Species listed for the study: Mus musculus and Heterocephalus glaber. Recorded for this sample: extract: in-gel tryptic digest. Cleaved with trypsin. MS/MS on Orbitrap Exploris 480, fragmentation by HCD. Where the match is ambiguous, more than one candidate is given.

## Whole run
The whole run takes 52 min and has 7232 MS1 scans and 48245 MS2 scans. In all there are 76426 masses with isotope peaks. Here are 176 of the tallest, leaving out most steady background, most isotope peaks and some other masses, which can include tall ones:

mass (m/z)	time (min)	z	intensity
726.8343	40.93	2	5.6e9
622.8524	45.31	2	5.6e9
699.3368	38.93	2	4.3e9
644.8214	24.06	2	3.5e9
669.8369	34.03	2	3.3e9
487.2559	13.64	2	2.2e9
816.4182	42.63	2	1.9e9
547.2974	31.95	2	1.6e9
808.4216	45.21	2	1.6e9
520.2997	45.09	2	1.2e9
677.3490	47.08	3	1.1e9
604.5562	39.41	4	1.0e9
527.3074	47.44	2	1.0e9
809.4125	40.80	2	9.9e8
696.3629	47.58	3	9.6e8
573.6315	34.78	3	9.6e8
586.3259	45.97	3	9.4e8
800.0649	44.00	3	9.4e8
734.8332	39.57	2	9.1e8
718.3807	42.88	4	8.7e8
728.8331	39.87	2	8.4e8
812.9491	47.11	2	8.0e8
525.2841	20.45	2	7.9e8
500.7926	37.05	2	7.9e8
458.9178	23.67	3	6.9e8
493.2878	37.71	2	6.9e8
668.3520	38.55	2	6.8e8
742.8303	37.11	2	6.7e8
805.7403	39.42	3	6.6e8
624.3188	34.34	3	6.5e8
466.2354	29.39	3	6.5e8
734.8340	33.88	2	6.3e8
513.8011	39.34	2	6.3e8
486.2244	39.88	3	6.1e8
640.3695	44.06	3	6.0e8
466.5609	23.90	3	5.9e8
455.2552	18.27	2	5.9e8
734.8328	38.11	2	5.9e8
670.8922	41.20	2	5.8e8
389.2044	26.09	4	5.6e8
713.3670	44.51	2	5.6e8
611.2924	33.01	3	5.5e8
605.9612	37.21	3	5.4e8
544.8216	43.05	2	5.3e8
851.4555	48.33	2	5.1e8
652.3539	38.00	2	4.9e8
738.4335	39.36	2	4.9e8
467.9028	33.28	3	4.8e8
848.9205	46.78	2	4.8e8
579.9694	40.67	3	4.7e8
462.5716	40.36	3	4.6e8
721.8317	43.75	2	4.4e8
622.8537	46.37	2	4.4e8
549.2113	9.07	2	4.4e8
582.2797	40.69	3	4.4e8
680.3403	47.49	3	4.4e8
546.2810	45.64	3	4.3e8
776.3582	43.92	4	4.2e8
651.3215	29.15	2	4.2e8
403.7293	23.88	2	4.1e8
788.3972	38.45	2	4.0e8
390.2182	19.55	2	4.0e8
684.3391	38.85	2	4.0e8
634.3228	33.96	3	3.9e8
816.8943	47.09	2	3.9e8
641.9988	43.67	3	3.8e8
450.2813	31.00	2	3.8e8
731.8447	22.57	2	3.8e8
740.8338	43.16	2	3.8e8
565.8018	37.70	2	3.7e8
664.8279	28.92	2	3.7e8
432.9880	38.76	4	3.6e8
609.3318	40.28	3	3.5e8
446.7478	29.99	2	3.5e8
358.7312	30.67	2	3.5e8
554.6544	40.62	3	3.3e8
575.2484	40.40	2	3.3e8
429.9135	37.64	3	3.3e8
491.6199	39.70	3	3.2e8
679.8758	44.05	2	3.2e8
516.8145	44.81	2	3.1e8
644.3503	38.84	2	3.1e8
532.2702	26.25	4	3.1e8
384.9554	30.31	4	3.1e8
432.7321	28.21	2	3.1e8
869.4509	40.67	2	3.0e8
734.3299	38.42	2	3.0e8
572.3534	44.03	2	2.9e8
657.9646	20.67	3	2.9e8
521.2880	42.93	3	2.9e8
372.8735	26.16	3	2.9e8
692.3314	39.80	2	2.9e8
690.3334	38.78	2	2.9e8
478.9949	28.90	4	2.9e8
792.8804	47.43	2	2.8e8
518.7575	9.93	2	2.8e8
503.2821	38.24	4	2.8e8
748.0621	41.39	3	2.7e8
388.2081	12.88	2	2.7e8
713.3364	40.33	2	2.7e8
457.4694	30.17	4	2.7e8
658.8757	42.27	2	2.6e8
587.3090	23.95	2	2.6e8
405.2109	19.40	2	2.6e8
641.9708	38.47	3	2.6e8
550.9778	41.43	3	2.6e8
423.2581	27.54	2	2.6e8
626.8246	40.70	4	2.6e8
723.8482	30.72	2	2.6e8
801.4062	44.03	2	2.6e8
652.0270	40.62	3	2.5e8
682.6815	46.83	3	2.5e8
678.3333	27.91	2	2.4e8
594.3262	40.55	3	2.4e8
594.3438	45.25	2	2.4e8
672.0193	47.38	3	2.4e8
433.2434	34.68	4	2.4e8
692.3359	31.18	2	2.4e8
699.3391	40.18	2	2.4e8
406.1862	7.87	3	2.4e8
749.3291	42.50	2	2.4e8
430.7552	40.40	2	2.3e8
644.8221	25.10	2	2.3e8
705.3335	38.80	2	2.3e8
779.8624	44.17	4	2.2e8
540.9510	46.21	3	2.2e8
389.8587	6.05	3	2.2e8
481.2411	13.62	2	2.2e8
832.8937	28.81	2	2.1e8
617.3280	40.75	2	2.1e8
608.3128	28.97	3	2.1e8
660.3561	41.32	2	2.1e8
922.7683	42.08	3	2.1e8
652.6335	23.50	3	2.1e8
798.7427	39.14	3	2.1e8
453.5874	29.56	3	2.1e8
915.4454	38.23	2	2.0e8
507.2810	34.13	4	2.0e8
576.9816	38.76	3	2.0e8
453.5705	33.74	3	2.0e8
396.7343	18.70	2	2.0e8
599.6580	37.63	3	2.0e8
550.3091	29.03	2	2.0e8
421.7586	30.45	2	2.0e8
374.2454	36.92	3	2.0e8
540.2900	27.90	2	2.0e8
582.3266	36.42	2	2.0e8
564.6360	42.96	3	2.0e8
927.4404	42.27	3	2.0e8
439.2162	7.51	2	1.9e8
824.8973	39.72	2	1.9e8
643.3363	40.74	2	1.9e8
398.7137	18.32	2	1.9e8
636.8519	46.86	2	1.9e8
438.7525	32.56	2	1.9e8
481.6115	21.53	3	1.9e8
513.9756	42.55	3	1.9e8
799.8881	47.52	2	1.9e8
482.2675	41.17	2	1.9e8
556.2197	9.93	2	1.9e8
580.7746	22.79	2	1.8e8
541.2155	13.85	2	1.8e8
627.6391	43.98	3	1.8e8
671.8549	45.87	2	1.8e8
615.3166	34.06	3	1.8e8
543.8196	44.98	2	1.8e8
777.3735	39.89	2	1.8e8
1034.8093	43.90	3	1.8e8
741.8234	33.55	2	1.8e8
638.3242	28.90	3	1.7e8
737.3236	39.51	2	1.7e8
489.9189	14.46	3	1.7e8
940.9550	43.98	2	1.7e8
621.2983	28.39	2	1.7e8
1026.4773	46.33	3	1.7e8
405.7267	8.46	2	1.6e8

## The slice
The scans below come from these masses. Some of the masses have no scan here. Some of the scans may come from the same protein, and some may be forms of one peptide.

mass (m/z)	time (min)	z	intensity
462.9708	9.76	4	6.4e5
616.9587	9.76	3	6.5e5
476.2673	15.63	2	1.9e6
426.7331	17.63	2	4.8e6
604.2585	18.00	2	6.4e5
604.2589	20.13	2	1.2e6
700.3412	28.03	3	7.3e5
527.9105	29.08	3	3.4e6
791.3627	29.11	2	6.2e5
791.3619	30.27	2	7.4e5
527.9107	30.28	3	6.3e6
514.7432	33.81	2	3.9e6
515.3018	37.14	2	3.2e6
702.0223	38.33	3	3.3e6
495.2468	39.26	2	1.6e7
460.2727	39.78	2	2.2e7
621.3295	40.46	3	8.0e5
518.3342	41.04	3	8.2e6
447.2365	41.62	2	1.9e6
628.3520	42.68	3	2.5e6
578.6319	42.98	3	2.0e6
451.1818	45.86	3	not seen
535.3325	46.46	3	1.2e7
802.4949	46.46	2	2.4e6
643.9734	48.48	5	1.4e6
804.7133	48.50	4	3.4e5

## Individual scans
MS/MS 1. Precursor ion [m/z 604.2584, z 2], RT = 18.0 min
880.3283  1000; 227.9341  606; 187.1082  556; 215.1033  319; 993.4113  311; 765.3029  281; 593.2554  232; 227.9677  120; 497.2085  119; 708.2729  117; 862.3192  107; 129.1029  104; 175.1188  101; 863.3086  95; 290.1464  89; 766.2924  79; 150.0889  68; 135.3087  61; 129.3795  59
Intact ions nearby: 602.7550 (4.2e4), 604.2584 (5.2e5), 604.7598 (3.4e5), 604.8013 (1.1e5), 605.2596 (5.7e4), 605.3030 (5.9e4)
Peak identities: y1 at 175.1188; a2 at 187.1082; b2 at 215.1033; y2 at 290.1464; y9^2 at 497.2085; y5 at 593.2554; y6 at 708.2729; y7 at 765.3029; y8-H2O at 862.3192; y8-NH3 at 863.3086; y8 at 880.3283; y9 at 993.4113
Peptide: DVLDGDSSEDR (99%)
Source protein: Brevican core protein (Bcan, A0AAX6QBC0, Heterocephalus glaber)

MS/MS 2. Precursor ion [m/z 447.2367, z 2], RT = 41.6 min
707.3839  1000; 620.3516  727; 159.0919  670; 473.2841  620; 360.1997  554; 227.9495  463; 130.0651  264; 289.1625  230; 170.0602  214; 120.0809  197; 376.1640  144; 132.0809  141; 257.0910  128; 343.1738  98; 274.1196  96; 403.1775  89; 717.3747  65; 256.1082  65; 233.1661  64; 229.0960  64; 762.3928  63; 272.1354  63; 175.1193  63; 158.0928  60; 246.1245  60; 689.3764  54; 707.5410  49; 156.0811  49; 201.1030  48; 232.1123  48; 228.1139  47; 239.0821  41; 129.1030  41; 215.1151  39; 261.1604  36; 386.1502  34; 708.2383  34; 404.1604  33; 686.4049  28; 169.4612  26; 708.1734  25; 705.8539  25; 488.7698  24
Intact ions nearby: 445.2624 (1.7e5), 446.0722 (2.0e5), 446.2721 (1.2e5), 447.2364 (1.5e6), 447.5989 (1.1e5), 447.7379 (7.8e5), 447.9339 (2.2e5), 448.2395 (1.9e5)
Peak identities: imm(F) at 120.0809; y1-NH3 at 158.0928; imm(W) at 159.0919; y1 at 175.1193; y2-NH3 at 215.1151; internal-FL-CO at 233.1661; a2 at 246.1245; b2-H2O at 256.1082; internal-FL at 261.1604; y3-NH3 at 272.1354; b2 at 274.1196; y3 at 289.1625; y4-NH3 at 343.1738; y4 at 360.1997; b3-H2O at 403.1775; y5 at 473.2841; y6 at 620.3516; y7-H2O at 689.3764; y7 at 707.3839
Peptide: WSFLAGGR (99%)
Source protein: Brevican core protein (Bcan, A0AAX6QBC0, Heterocephalus glaber)

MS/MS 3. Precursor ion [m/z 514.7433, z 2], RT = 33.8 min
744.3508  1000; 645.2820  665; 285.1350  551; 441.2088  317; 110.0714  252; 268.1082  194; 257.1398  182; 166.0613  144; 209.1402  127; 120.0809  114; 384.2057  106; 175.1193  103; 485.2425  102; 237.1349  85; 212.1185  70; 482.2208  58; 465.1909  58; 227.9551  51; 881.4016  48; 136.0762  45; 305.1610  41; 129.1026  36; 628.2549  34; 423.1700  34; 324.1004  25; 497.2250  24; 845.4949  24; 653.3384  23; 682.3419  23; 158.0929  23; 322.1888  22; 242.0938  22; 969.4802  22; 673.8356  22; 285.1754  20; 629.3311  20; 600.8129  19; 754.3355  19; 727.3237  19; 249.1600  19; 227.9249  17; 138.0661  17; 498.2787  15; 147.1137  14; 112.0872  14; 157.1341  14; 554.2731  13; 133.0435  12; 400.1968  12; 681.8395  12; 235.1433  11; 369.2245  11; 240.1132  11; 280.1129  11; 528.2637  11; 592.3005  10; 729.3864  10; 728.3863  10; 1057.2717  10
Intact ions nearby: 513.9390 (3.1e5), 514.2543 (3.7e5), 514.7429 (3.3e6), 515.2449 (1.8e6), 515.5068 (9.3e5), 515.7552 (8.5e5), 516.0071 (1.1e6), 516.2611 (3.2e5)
Peak identities: imm(H) at 110.0714; imm(R-NH3) at 112.0872; imm(F) at 120.0809; imm(C(cam)) at 133.0435; imm(Y) at 136.0762; y1-NH3 at 158.0929; y1 at 175.1193; internal-HV-CO at 209.1402; internal-HV at 237.1349; a2 at 257.1398; b2 at 285.1350; y2-NH3 at 305.1610; y2 at 322.1888; internal-YC(cam) at 324.1004; b3 at 384.2057; internal-HVY at 400.1968; internal-VYC(cam) at 423.1700; y6^2 at 441.2088; y3-NH3 at 465.1909; y3 at 482.2208; y4-NH3 at 628.2549; y4 at 645.2820; y5-NH3 at 727.3237; y5 at 744.3508
Peptide: FHVYC(cam)FR (99%)
Source protein: Brevican core protein (Bcan, A0AAX6QBC0, Heterocephalus glaber)

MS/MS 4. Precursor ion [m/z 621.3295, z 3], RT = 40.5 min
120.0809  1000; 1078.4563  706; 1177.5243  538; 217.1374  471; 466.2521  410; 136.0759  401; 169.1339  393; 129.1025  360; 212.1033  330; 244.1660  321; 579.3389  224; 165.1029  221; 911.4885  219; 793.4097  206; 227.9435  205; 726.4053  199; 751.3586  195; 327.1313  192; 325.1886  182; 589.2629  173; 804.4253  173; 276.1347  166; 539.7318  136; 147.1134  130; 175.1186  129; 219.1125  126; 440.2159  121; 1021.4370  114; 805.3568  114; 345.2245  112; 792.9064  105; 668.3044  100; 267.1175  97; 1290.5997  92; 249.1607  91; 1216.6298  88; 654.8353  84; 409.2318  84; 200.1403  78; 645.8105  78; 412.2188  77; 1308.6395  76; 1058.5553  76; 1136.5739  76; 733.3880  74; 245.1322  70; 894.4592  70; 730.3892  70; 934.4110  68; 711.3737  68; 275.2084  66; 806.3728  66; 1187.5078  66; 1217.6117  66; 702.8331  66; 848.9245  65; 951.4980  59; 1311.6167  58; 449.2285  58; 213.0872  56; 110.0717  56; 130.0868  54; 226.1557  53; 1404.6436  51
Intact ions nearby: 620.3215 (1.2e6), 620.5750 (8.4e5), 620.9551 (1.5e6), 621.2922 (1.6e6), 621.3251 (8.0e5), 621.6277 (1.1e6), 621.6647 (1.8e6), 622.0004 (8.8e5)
Peak identities: imm(H) at 110.0717; imm(F) at 120.0809; imm(Y) at 136.0759; y1 at 175.1186; internal-AFG at 276.1347; y3 at 409.2318; y4-NH3 at 449.2285; y4 at 466.2521; y5 at 579.3389; y6 at 726.4053; b6 at 733.3880; b7 at 804.4253; y8-NH3 at 894.4592; y8 at 911.4885; b8 at 951.4980; y9 at 1058.5553; b10 at 1136.5739
Peptide: KVVYENAFGQFIGPHR (99%)
Source protein: Thioredoxin reductase 1, cytoplasmic (GW7_10325, G5AR46, Heterocephalus glaber)

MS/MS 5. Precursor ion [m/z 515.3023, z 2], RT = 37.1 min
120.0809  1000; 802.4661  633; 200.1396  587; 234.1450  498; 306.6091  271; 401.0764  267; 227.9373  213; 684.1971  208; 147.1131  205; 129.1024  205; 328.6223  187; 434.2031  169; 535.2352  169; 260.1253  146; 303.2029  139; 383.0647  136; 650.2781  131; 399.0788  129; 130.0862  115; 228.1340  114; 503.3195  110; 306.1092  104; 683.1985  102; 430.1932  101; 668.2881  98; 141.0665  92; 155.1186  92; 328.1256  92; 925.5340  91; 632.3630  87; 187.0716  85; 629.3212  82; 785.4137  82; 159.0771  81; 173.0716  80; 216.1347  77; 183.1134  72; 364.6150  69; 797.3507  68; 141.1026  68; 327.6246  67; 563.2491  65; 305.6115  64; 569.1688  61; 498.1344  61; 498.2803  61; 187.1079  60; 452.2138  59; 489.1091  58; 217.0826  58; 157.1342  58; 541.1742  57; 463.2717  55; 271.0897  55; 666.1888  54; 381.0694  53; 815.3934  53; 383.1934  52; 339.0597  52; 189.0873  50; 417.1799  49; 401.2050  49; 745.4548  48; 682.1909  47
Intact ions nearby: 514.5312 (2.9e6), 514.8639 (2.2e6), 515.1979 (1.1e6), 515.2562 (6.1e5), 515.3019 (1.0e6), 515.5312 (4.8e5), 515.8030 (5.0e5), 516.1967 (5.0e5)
Peak identities: y1-H2O at 129.1024; y1-NH3 at 130.0862; y1 at 147.1131; a2 at 200.1396; b2 at 228.1340; y3 at 303.2029; internal-GLET at 401.2050; y5 at 503.3195; y6 at 632.3630; y8 at 802.4661
Peptide: NIGLETVGVK (99%)
Source protein: Thioredoxin reductase 1, cytoplasmic (GW7_10325, G5AR46, Heterocephalus glaber)

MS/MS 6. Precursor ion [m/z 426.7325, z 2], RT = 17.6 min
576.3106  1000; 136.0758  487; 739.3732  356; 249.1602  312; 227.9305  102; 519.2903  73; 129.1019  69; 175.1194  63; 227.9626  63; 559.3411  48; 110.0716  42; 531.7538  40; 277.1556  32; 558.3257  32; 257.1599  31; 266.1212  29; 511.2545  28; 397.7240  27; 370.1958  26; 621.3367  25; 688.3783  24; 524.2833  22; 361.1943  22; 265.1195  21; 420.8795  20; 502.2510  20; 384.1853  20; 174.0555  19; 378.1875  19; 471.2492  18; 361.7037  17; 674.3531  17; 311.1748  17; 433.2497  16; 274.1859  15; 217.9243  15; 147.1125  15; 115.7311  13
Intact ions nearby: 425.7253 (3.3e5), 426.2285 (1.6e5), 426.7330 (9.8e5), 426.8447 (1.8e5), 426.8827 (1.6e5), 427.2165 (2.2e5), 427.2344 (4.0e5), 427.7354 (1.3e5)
Peak identities: imm(Y) at 136.0758; y1 at 175.1194; a2 at 249.1602; y2-NH3 at 257.1599; y2 at 274.1859; b2 at 277.1556; y7^2 at 370.1958; y5 at 519.2903; y6 at 576.3106; y7 at 739.3732
Peptide: LYGGSTVR (98%)
Source protein: Thioredoxin reductase 1, cytoplasmic (GW7_10325, G5AR46, Heterocephalus glaber)

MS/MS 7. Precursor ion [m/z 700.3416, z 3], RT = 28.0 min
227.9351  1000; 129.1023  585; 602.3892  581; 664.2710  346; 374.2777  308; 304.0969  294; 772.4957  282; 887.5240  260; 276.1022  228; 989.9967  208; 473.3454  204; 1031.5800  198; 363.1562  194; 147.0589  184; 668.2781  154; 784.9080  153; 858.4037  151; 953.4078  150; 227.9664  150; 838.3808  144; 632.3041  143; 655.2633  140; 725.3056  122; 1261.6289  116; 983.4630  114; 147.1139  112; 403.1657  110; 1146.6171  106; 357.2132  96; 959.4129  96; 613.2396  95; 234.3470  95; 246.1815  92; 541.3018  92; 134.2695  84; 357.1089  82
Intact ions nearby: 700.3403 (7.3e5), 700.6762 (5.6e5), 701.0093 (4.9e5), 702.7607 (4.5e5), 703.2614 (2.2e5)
Peak identities: y1-H2O at 129.1023; y1 at 147.1139; y2 at 246.1815; a2 at 276.1022; b2 at 304.0969; internal-EVK at 357.2132; b6^2 at 363.1562; y3 at 374.2777; b3 at 403.1657; y4 at 473.3454; y5 at 602.3892; b12-H2O^2 at 655.2633; b12^2 at 664.2710; b5 at 668.2781; b6 at 725.3056; y7 at 772.4957; y15^2 at 784.9080; b7 at 838.3808; y8 at 887.5240; b8 at 953.4078; y10 at 1031.5800; y12 at 1261.6289
Peptide: C(cam)E(me)VQHGIDDGSDAVEVKVK (90%)
Source protein: Brevican core protein (Bcan, A0AAX6QBC0, Heterocephalus glaber)

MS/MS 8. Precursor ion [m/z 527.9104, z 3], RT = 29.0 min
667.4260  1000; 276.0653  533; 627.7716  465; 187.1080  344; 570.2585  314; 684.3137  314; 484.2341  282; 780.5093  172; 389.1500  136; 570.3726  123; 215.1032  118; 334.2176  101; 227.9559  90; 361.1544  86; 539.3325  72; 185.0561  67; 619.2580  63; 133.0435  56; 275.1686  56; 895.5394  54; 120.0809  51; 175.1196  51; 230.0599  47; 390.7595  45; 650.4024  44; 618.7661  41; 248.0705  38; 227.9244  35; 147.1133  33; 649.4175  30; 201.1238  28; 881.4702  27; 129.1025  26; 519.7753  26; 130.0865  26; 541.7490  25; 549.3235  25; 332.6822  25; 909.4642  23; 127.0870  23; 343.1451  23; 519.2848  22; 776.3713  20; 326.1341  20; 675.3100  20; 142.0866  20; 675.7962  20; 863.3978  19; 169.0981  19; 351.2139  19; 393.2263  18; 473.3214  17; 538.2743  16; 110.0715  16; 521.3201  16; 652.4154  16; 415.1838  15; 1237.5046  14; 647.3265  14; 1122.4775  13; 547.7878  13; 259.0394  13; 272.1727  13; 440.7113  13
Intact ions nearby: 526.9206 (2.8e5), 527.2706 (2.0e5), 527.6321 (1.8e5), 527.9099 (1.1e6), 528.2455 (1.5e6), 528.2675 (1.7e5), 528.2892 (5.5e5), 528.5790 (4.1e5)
Against scan 1, the neutral mass is about 374.21 Da heavier. Recurring here: scan 1's b2 and y1. Moved by the same mass, divided by the ion's charge: that scan's y9^2 to 684.3137 (y12^2 here).
Peak identities: imm(F) at 120.0809; y1 at 175.1196; a2 at 187.1080; b2 at 215.1032; y4^2 at 275.1686; y5^2 at 332.6822; y3 at 393.2263; y8^2 at 484.2341; y9^2 at 541.7490; y4 at 549.3235; y10^2 at 570.2585; y11-H2O^2 at 618.7661; y11-NH3^2 at 619.2580; y11^2 at 627.7716; y5-NH3 at 647.3265; y12-H2O^2 at 675.3100; y12-NH3^2 at 675.7962; y12^2 at 684.3137; y6-NH3 at 776.3713; y7-NH3 at 863.3978; y10-NH3 at 1122.4775; y11-NH3 at 1237.5046
Peptide: DVLDGDSSEDRAFR (99%)
Source protein: Brevican core protein (Bcan, A0AAX6QBC0, Heterocephalus glaber)

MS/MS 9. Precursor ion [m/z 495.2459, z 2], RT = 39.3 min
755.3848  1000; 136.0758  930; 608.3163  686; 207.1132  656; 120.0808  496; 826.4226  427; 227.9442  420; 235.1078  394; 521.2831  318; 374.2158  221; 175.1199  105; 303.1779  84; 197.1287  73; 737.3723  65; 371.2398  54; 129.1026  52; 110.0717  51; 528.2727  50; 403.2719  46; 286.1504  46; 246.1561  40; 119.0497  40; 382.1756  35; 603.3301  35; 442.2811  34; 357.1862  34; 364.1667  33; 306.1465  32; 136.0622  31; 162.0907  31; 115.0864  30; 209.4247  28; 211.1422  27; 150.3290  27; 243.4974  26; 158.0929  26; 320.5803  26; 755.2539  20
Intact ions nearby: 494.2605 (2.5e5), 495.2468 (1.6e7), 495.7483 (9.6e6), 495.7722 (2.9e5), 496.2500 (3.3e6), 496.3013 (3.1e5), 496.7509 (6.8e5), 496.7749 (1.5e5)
Peak identities: imm(F) at 120.0808; imm(Y) at 136.0758; y1-NH3 at 158.0929; y1 at 175.1199; a2 at 207.1132; b2 at 235.1078; y2 at 246.1561; y3-NH3 at 286.1504; y3 at 303.1779; internal-AFS at 306.1465; y4-NH3 at 357.1862; b3-H2O at 364.1667; y4 at 374.2158; b3 at 382.1756; y5 at 521.2831; y6 at 608.3163; y7-H2O at 737.3723; y7 at 755.3848; y8 at 826.4226
Peptide: YAFSFAGAR (99%)
Source protein: Brevican core protein (Bcan, A0AAX6QBC0, Heterocephalus glaber)

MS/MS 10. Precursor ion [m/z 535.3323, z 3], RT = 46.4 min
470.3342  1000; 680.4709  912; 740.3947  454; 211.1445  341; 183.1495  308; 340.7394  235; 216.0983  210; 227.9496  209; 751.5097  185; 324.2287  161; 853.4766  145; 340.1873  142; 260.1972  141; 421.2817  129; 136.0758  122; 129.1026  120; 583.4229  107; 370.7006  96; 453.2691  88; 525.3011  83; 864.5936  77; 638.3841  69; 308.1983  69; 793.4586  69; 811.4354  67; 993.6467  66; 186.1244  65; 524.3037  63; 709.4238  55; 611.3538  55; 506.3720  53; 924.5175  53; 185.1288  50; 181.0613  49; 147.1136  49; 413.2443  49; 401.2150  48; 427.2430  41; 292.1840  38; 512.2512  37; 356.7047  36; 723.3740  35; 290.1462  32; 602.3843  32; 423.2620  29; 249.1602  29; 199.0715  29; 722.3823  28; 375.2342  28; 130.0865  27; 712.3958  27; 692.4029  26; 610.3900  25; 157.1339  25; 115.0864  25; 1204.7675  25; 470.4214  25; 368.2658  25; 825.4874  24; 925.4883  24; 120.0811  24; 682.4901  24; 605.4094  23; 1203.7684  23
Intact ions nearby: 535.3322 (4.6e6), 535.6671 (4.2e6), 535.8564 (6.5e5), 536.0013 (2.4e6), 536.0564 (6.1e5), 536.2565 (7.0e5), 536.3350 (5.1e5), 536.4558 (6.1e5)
Peak identities: y1-H2O at 129.1026; y1-NH3 at 130.0865; y1 at 147.1136; internal-LA-CO at 157.1339; internal-PI-CO at 183.1495; internal-LA at 185.1288; internal-GK at 186.1244; b2-NH3 at 199.0715; internal-PI at 211.1445; b2 at 216.0983; y2 at 260.1972; internal-PLP at 308.1983; internal-LPL at 324.2287; internal-PIE at 340.1873; y6^2 at 340.7394; b7^2 at 370.7006; b4 at 401.2150; internal-PLPL at 421.2817; b8^2 at 427.2430; internal-PIEL at 453.2691; y4 at 470.3342; y5 at 583.4229; y11^2 at 602.3843; b6 at 611.3538; y6 at 680.4709; a7 at 712.3958; b7-H2O at 722.3823; b7-NH3 at 723.3740; b7 at 740.3947; y7 at 751.5097; a8 at 825.4874; b8 at 853.4766; y8 at 864.5936; b9 at 924.5175; y11 at 1203.7684; y11 isotope at 1204.7675
Peptide: SQGKPIELAPLPLLK (99%)
Source protein: Serine/threonine-protein phosphatase 2A 56 kDa regulatory subunit epsilon isoform (GW7_17500, G5BCZ1, Heterocephalus glaber)

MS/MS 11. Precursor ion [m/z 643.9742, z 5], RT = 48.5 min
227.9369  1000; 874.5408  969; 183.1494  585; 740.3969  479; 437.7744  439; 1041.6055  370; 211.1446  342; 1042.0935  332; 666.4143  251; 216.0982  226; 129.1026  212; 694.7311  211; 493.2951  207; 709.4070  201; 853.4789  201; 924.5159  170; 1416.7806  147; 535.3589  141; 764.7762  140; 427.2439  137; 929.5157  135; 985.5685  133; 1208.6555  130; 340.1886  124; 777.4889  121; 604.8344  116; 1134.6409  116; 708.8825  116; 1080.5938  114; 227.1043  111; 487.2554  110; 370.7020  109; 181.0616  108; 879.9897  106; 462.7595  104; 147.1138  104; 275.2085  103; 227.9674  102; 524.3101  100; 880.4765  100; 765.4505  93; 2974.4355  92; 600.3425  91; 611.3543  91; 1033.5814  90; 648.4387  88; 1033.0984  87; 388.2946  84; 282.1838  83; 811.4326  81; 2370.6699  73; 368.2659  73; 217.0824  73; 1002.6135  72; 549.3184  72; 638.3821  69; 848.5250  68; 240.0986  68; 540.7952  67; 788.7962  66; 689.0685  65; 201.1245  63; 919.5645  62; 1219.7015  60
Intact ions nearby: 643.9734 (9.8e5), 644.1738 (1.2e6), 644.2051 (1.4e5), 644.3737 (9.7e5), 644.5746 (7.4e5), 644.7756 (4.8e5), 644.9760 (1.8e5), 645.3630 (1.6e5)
Compared with scan 10, this peptide measures about 1611.86 Da heavier. Shared peaks include scan 10's b2, b6, b7, b7^2, b8, b8^2, b9 and y1.
Peak identities: y1-H2O at 129.1026; y1 at 147.1138; internal-PI-CO at 183.1494; internal-PI at 211.1446; b2 at 216.0982; internal-SE at 217.0824; internal-PE at 227.1043; y2 at 275.2085; internal-LAP at 282.1838; internal-PIE at 340.1886; b7^2 at 370.7020; y3 at 388.2946; b8^2 at 427.2439; y7^2 at 437.7744; b9^2 at 462.7595; internal-PELF at 487.2554; y8-NH3^2 at 493.2951; internal-PIELA at 524.3101; y4 at 535.3589; internal-PELFL at 600.3425; b6 at 611.3543; y5 at 648.4387; y18^3 at 694.7311; y12^2 at 708.8825; b7 at 740.3969; y20^3 at 764.7762; y6 at 777.4889; b8 at 853.4789; y7 at 874.5408; y15^2 at 879.9897; b9 at 924.5159; y8-NH3 at 985.5685; y8 at 1002.6135; y18-NH3^2 at 1033.0984; y18^2 at 1041.6055; b11 at 1134.6409; y12 at 1416.7806
Peptide: SQGKPIELAPLPLLKDVPTSEQPELFLKK (99%)
Source protein: Serine/threonine-protein phosphatase 2A 56 kDa regulatory subunit epsilon isoform (GW7_17500, G5BCZ1, Heterocephalus glaber)

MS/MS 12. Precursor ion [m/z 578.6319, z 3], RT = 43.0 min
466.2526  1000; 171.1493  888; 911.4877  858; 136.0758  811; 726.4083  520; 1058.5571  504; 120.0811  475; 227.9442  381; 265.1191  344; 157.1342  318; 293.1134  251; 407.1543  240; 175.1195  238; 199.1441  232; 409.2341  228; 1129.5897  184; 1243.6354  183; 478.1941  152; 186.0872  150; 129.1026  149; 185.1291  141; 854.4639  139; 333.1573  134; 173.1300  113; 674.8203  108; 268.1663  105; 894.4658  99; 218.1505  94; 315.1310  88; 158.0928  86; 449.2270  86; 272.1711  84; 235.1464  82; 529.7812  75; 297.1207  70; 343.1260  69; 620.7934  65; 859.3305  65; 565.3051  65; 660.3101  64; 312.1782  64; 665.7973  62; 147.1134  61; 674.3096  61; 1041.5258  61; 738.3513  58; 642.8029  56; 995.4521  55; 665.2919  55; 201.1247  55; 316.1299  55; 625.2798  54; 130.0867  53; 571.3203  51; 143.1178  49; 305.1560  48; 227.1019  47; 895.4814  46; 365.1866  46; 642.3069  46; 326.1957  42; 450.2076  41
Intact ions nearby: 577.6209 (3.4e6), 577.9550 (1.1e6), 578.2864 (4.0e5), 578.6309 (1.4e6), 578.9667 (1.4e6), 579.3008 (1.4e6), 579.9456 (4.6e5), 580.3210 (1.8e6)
Compared with scan 4, the neutral mass is about 128.09 Da lighter. The peaks in common include that scan's y1, y3, y4, y6, y8 and y9.
Peak identities: imm(F) at 120.0811; imm(Y) at 136.0758; y1-NH3 at 158.0928; a2 at 171.1493; y1 at 175.1195; internal-NA at 186.0872; b2 at 199.1441; internal-YE-CO at 265.1191; internal-IGP at 268.1663; internal-YE at 293.1134; internal-ENA-H2O at 297.1207; y2 at 312.1782; internal-ENA at 315.1310; internal-NAF at 333.1573; internal-YEN at 407.1543; y3 at 409.2341; y4-NH3 at 449.2270; y4 at 466.2526; internal-YENA at 478.1941; y9^2 at 529.7812; y10^2 at 565.3051; y6 at 726.4083; y7 at 854.4639; y8-NH3 at 894.4658; y8 at 911.4877; y9-NH3 at 1041.5258; y9 at 1058.5571; y10 at 1129.5897; y11 at 1243.6354
Peptide: VVYENAFGQFIGPHR (99%)
Source protein: Thioredoxin reductase 1, cytoplasmic (GW7_10325, G5AR46, Heterocephalus glaber)

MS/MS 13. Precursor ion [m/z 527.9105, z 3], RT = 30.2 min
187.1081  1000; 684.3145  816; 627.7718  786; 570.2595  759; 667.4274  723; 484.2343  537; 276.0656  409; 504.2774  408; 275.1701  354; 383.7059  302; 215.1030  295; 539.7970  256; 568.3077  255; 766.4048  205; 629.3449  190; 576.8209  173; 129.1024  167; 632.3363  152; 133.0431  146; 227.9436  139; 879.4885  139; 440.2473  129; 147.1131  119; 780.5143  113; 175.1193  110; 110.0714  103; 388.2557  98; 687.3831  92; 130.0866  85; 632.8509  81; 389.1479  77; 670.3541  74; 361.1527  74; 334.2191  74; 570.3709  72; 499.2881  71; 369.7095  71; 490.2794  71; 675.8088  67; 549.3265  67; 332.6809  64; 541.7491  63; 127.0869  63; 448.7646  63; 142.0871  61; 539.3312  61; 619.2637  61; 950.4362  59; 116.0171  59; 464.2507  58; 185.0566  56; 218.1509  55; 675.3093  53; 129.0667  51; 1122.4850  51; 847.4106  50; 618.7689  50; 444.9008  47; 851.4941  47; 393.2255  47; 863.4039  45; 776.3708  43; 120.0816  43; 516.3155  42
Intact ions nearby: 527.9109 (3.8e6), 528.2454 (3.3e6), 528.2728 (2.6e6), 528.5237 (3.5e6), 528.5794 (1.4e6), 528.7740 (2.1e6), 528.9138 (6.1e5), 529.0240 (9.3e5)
Same precursor as scan 8. Shared peaks include scan 8's y4, y4^2, y5^2, y8^2, y9^2, y10^2, y11^2 and y12^2.
Peak identities: imm(F) at 120.0816; y1 at 175.1193; a2 at 187.1081; b2 at 215.1030; y4^2 at 275.1701; y5^2 at 332.6809; y3 at 393.2255; y8^2 at 484.2343; y9^2 at 541.7491; y4 at 549.3265; y10^2 at 570.2595; y11-H2O^2 at 618.7689; y11-NH3^2 at 619.2637; y11^2 at 627.7718; y12-H2O^2 at 675.3093; y12-H2O^2 isotope at 675.8088; y12^2 at 684.3145; y6-NH3 at 776.3708; y7-NH3 at 863.4039; y8-NH3 at 950.4362; y10-NH3 at 1122.4850
Peptide: DVLDGDSSEDRAFR (99%)
Source protein: Brevican core protein (Bcan, A0AAX6QBC0, Heterocephalus glaber)

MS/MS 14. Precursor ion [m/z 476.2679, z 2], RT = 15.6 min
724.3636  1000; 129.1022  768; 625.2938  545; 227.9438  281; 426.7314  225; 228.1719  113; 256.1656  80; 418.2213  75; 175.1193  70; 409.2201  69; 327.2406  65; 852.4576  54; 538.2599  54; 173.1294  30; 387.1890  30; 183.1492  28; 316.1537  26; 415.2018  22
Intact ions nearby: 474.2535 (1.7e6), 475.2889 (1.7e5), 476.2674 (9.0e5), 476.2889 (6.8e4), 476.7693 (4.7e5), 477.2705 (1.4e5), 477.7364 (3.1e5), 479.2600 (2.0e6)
Peak identities: y1 at 175.1193; b2 at 228.1719; internal-VSE at 316.1537; b3 at 327.2406; internal-VSEA at 387.1890; y3 at 409.2201; y7-NH3^2 at 418.2213; y7^2 at 426.7314; y4 at 538.2599; y5 at 625.2938; y6 at 724.3636; y7 at 852.4576
Peptide: VKVSEAYR (99%)
Source protein: Brevican core protein (Bcan, A0AAX6QBC0, Heterocephalus glaber)

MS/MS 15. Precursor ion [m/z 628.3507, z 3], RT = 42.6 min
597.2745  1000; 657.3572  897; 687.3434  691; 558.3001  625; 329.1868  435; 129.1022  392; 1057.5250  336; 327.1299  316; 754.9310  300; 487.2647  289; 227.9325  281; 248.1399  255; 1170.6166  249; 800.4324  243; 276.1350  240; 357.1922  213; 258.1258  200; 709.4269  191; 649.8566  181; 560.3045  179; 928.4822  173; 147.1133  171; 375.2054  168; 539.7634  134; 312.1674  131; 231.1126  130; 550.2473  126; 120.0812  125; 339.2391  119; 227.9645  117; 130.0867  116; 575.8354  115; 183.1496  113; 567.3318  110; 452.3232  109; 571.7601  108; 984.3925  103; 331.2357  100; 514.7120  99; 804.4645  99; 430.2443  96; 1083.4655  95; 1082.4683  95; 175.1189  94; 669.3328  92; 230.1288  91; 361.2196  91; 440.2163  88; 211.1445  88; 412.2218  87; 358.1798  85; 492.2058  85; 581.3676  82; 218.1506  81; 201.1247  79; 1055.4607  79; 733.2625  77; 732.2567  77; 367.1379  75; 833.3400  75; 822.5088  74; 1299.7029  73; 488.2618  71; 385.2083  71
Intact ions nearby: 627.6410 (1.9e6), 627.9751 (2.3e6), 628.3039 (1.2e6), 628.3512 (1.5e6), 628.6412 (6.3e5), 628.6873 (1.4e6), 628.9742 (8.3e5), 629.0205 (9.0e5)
Peak identities: imm(F) at 120.0812; y1 at 175.1189; internal-PI-CO at 183.1496; internal-PI at 211.1445; a2 at 248.1399; b2-H2O at 258.1258; b2 at 276.1350; y3-NH3 at 312.1674; y3 at 329.1868; internal-PIK at 339.2391; b3-H2O at 357.1922; b3-NH3 at 358.1798; b3 at 375.2054; y4 at 430.2443; internal-PIKI at 452.3232; y5 at 487.2647; y6 at 558.3001; b5-H2O at 567.3318; internal-PIKIE at 581.3676; y12^2 at 649.8566; y7-H2O at 669.3328; y7 at 687.3434; internal-PIKIEQ at 709.4269; y14^2 at 754.9310; y8 at 800.4324; y15^2 at 804.4645; y9 at 928.4822; y10 at 1057.5250; y11 at 1170.6166
Peptide: QFVPIKIEQIEAGTPGR (99%)
Source protein: Thioredoxin reductase 1, cytoplasmic (GW7_10325, G5AR46, Heterocephalus glaber)

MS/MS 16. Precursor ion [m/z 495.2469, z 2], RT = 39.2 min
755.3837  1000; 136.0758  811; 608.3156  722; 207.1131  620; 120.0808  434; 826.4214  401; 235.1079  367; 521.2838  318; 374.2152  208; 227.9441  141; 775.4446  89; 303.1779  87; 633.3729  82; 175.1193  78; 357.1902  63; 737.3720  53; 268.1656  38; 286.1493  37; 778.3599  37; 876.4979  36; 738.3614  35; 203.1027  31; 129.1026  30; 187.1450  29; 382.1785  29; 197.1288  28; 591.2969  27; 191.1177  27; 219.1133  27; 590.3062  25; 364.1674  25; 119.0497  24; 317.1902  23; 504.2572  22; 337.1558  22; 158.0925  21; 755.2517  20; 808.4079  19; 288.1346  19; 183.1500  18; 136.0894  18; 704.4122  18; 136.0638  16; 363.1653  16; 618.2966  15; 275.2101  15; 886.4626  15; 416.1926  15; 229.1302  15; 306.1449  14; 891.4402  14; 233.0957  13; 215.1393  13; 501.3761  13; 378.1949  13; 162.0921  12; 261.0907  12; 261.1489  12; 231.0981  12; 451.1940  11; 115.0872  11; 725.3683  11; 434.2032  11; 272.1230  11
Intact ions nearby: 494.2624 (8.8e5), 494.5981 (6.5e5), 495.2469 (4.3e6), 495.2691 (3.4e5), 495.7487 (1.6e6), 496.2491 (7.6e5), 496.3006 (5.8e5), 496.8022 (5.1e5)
The same precursor as scan 9 and at about the same time. The peaks in common include scan 9's b3, y1, y3, y4, y5, y6, y7 and y8.
Peak identities: imm(F) at 120.0808; imm(Y) at 136.0758; y1-NH3 at 158.0925; y1 at 175.1193; internal-AF-CO at 191.1177; a2 at 207.1131; internal-AF at 219.1133; y2-NH3 at 229.1302; b2 at 235.1079; y5^2 at 261.1489; y3-NH3 at 286.1493; internal-AFS-H2O at 288.1346; y3 at 303.1779; internal-AFS at 306.1449; y4-NH3 at 357.1902; internal-SFAG at 363.1653; b3-H2O at 364.1674; y4 at 374.2152; y7^2 at 378.1949; b3 at 382.1785; b4-H2O at 451.1940; y5-NH3 at 504.2572; y5 at 521.2838; y6-H2O at 590.3062; y6 at 608.3156; y7-H2O at 737.3720; y7-NH3 at 738.3614; y7 at 755.3837; y8-H2O at 808.4079; y8 at 826.4214
Peptide: YAFSFAGAR (99%)
Source protein: Brevican core protein (Bcan, A0AAX6QBC0, Heterocephalus glaber)

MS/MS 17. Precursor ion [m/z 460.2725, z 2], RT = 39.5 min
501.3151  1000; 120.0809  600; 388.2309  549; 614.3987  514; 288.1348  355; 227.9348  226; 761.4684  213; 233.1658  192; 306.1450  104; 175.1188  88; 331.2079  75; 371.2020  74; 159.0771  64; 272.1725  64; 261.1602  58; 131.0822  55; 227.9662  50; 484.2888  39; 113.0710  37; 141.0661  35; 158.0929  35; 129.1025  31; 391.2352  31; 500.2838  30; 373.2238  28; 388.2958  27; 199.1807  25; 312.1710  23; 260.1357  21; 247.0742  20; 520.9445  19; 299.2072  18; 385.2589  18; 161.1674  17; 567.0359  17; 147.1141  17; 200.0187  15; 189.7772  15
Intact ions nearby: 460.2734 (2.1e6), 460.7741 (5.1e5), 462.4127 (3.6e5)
Peak identities: none made
Peptide: unknown

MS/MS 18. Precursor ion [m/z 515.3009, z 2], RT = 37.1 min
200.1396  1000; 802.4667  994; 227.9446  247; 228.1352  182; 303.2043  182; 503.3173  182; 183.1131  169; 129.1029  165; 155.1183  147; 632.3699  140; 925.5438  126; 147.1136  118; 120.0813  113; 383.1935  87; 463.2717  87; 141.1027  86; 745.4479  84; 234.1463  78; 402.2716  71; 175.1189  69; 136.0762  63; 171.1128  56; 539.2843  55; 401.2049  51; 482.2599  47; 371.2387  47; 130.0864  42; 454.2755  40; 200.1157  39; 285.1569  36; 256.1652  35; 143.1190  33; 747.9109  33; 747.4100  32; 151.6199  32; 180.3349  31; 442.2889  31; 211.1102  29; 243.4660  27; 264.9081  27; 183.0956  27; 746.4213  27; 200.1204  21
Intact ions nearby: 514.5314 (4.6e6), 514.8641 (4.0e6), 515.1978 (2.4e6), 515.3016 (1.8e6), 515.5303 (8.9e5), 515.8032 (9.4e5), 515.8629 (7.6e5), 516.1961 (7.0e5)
Same precursor as scan 5 and at about the same time. Shared peaks include that scan's b2, y1, y3, y5, y6 and y8.
Peak identities: y1-H2O at 129.1029; y1-NH3 at 130.0864; internal-IG-CO at 143.1190; y1 at 147.1136; internal-IG at 171.1128; a2 at 200.1396; b2-NH3 at 211.1102; b2 at 228.1352; internal-VGV at 256.1652; b3 at 285.1569; y3 at 303.2043; internal-GLET at 401.2049; y4 at 402.2716; y5 at 503.3173; y6 at 632.3699; y7 at 745.4479; y8 at 802.4667
Peptide: NIGLETVGVK (99%)
Source protein: Thioredoxin reductase 1, cytoplasmic (GW7_10325, G5AR46, Heterocephalus glaber)

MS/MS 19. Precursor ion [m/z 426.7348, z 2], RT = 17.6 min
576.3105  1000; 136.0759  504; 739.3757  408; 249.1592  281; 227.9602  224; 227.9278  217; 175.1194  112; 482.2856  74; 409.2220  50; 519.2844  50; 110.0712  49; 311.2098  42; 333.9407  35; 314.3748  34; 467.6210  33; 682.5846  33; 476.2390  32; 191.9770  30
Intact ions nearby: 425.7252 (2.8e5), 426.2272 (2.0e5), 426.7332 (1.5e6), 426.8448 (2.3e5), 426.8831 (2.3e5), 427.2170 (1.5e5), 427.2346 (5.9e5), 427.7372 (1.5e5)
The same precursor as scan 6 and at about the same time. The peaks in common include that scan's y1, y5, y6 and y7.
Peak identities: imm(Y) at 136.0759; y1 at 175.1194; a2 at 249.1592; y5 at 519.2844; y6 at 576.3105; y7 at 739.3757
Peptide: LYGGSTVR (98%)
Source protein: Thioredoxin reductase 1, cytoplasmic (GW7_10325, G5AR46, Heterocephalus glaber)

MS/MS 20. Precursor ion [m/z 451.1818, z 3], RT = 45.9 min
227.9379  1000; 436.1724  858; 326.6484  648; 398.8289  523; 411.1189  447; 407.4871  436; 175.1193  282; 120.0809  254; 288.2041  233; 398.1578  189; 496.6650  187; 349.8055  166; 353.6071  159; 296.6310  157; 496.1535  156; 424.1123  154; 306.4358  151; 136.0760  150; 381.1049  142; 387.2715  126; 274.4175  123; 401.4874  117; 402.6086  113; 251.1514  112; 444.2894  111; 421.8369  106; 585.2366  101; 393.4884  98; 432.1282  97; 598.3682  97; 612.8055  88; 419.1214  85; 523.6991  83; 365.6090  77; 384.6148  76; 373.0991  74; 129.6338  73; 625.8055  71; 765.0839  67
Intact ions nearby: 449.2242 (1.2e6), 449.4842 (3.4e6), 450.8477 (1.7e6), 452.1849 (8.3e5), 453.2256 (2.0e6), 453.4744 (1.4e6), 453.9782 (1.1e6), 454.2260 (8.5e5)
Peak identities: none made
Peptide: unknown

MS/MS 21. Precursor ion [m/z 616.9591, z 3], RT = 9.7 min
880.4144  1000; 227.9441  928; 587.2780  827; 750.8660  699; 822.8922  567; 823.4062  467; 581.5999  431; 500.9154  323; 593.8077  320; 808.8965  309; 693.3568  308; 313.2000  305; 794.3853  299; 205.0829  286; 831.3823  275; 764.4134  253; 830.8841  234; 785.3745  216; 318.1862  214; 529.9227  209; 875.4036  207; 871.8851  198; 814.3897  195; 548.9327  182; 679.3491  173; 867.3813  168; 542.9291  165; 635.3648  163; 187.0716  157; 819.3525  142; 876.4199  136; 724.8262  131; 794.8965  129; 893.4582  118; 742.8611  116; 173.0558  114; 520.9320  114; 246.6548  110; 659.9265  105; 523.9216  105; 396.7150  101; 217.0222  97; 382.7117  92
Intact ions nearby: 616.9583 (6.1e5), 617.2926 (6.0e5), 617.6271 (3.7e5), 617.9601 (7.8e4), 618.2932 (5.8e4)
Peak identities: internal-GD at 173.0558; y2-H2O at 187.0716; y2 at 205.0829; b3 at 313.2000; b6^2 at 318.1862; b7^2 at 382.7117; b10^2 at 593.8077; b6 at 635.3648; b12^2 at 693.3568; b13^2 at 750.8660; b7 at 764.4134; b14-H2O^2 at 785.3745; b14^2 at 794.3853; b15-NH3^2 at 814.3897; y8 at 819.3525; b15^2 at 822.8922; b16-NH3^2 at 871.8851; y16^2 at 875.4036; b8-NH3 at 876.4199; b16^2 at 880.4144; b8 at 893.4582
Peptide: VGRPPQEEHRAQDSGDA (99%)
Source protein: Glial fibrillary acidic protein (Gfap, A0AAX6RIU8, Heterocephalus glaber)

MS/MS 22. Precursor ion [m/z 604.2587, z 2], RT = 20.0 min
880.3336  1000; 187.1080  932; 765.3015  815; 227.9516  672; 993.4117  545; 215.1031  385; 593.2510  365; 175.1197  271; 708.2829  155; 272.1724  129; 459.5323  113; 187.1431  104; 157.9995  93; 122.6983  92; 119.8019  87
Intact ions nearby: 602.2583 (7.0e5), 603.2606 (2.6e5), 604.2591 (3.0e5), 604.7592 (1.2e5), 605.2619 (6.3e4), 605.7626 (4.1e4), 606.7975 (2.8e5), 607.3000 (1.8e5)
The same precursor as scan 1, but 2 min later. The peaks in common include scan 1's b2, y1, y5, y6, y7, y8 and y9.
Peak identities: y1 at 175.1197; a2 at 187.1080; b2 at 215.1031; y5 at 593.2510; y6 at 708.2829; y7 at 765.3015; y8 at 880.3336; y9 at 993.4117
Peptide: DVLDGDSSEDR (99%)
Source protein: Brevican core protein (Bcan, A0AAX6QBC0, Heterocephalus glaber)

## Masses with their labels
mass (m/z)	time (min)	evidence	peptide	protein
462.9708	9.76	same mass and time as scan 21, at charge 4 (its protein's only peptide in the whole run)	VGRPPQEEHRAQDSGDA	Gfap (rests on one peptide)
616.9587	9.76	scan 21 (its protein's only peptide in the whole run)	VGRPPQEEHRAQDSGDA	Gfap (rests on one peptide)
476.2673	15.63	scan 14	VKVSEAYR	Bcan
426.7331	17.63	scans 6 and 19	LYGGSTVR	Thioredoxin reductase 1, cytoplasmic (G5AR46)
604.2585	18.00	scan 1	DVLDGDSSEDR	Bcan
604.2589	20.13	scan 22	DVLDGDSSEDR	Bcan
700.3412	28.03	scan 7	C(cam)E(me)VQHGIDDGSDAVEVKVK	Bcan
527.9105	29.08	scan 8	DVLDGDSSEDRAFR	Bcan
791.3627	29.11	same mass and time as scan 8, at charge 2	DVLDGDSSEDRAFR	Bcan
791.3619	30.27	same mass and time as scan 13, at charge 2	DVLDGDSSEDRAFR	Bcan
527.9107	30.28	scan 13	DVLDGDSSEDRAFR	Bcan
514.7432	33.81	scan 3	FHVYC(cam)FR	Bcan
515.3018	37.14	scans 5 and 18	NIGLETVGVK	Thioredoxin reductase 1, cytoplasmic (G5AR46)
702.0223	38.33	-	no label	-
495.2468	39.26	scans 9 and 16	YAFSFAGAR	Bcan
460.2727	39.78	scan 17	no label	-
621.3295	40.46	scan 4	KVVYENAFGQFIGPHR	Thioredoxin reductase 1, cytoplasmic (G5AR46)
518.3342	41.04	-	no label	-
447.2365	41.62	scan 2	WSFLAGGR	Bcan
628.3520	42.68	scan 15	QFVPIKIEQIEAGTPGR	Thioredoxin reductase 1, cytoplasmic (G5AR46)
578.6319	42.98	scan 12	VVYENAFGQFIGPHR	Thioredoxin reductase 1, cytoplasmic (G5AR46)
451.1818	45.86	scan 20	no label	-
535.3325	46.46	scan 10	SQGKPIELAPLPLLK	Serine/threonine-protein phosphatase 2A 56 kDa regulatory subunit epsilon isoform (G5BCZ1)
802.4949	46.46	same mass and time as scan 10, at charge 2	SQGKPIELAPLPLLK	Serine/threonine-protein phosphatase 2A 56 kDa regulatory subunit epsilon isoform (G5BCZ1)
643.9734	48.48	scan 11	SQGKPIELAPLPLLKDVPTSEQPELFLKK	Serine/threonine-protein phosphatase 2A 56 kDa regulatory subunit epsilon isoform (G5BCZ1)
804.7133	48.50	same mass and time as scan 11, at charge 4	SQGKPIELAPLPLLKDVPTSEQPELFLKK	Serine/threonine-protein phosphatase 2A 56 kDa regulatory subunit epsilon isoform (G5BCZ1)

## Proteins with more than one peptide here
- Scans 1, 2, 3, 7, 8, 9, 13, 14, 16 and 22: 7 peptides of Brevican core protein (Bcan, A0AAX6QBC0, Heterocephalus glaber). These scans cover residues 21-34, 77-84, 96-103, 135-153, 166-174 and 346-352 of its 894 residues.
- Scans 4, 5, 6, 12, 15, 18 and 19: 5 peptides of Thioredoxin reductase 1, cytoplasmic (GW7_10325, G5AR46, Heterocephalus glaber). These scans cover residues 252-267, 378-394, 427-436 and 485-492 of its 632 residues.
- Scans 10 and 11: 2 peptides of Serine/threonine-protein phosphatase 2A 56 kDa regulatory subunit epsilon isoform (GW7_17500, G5BCZ1, Heterocephalus glaber). These scans cover residues 42-70 of its 471 residues.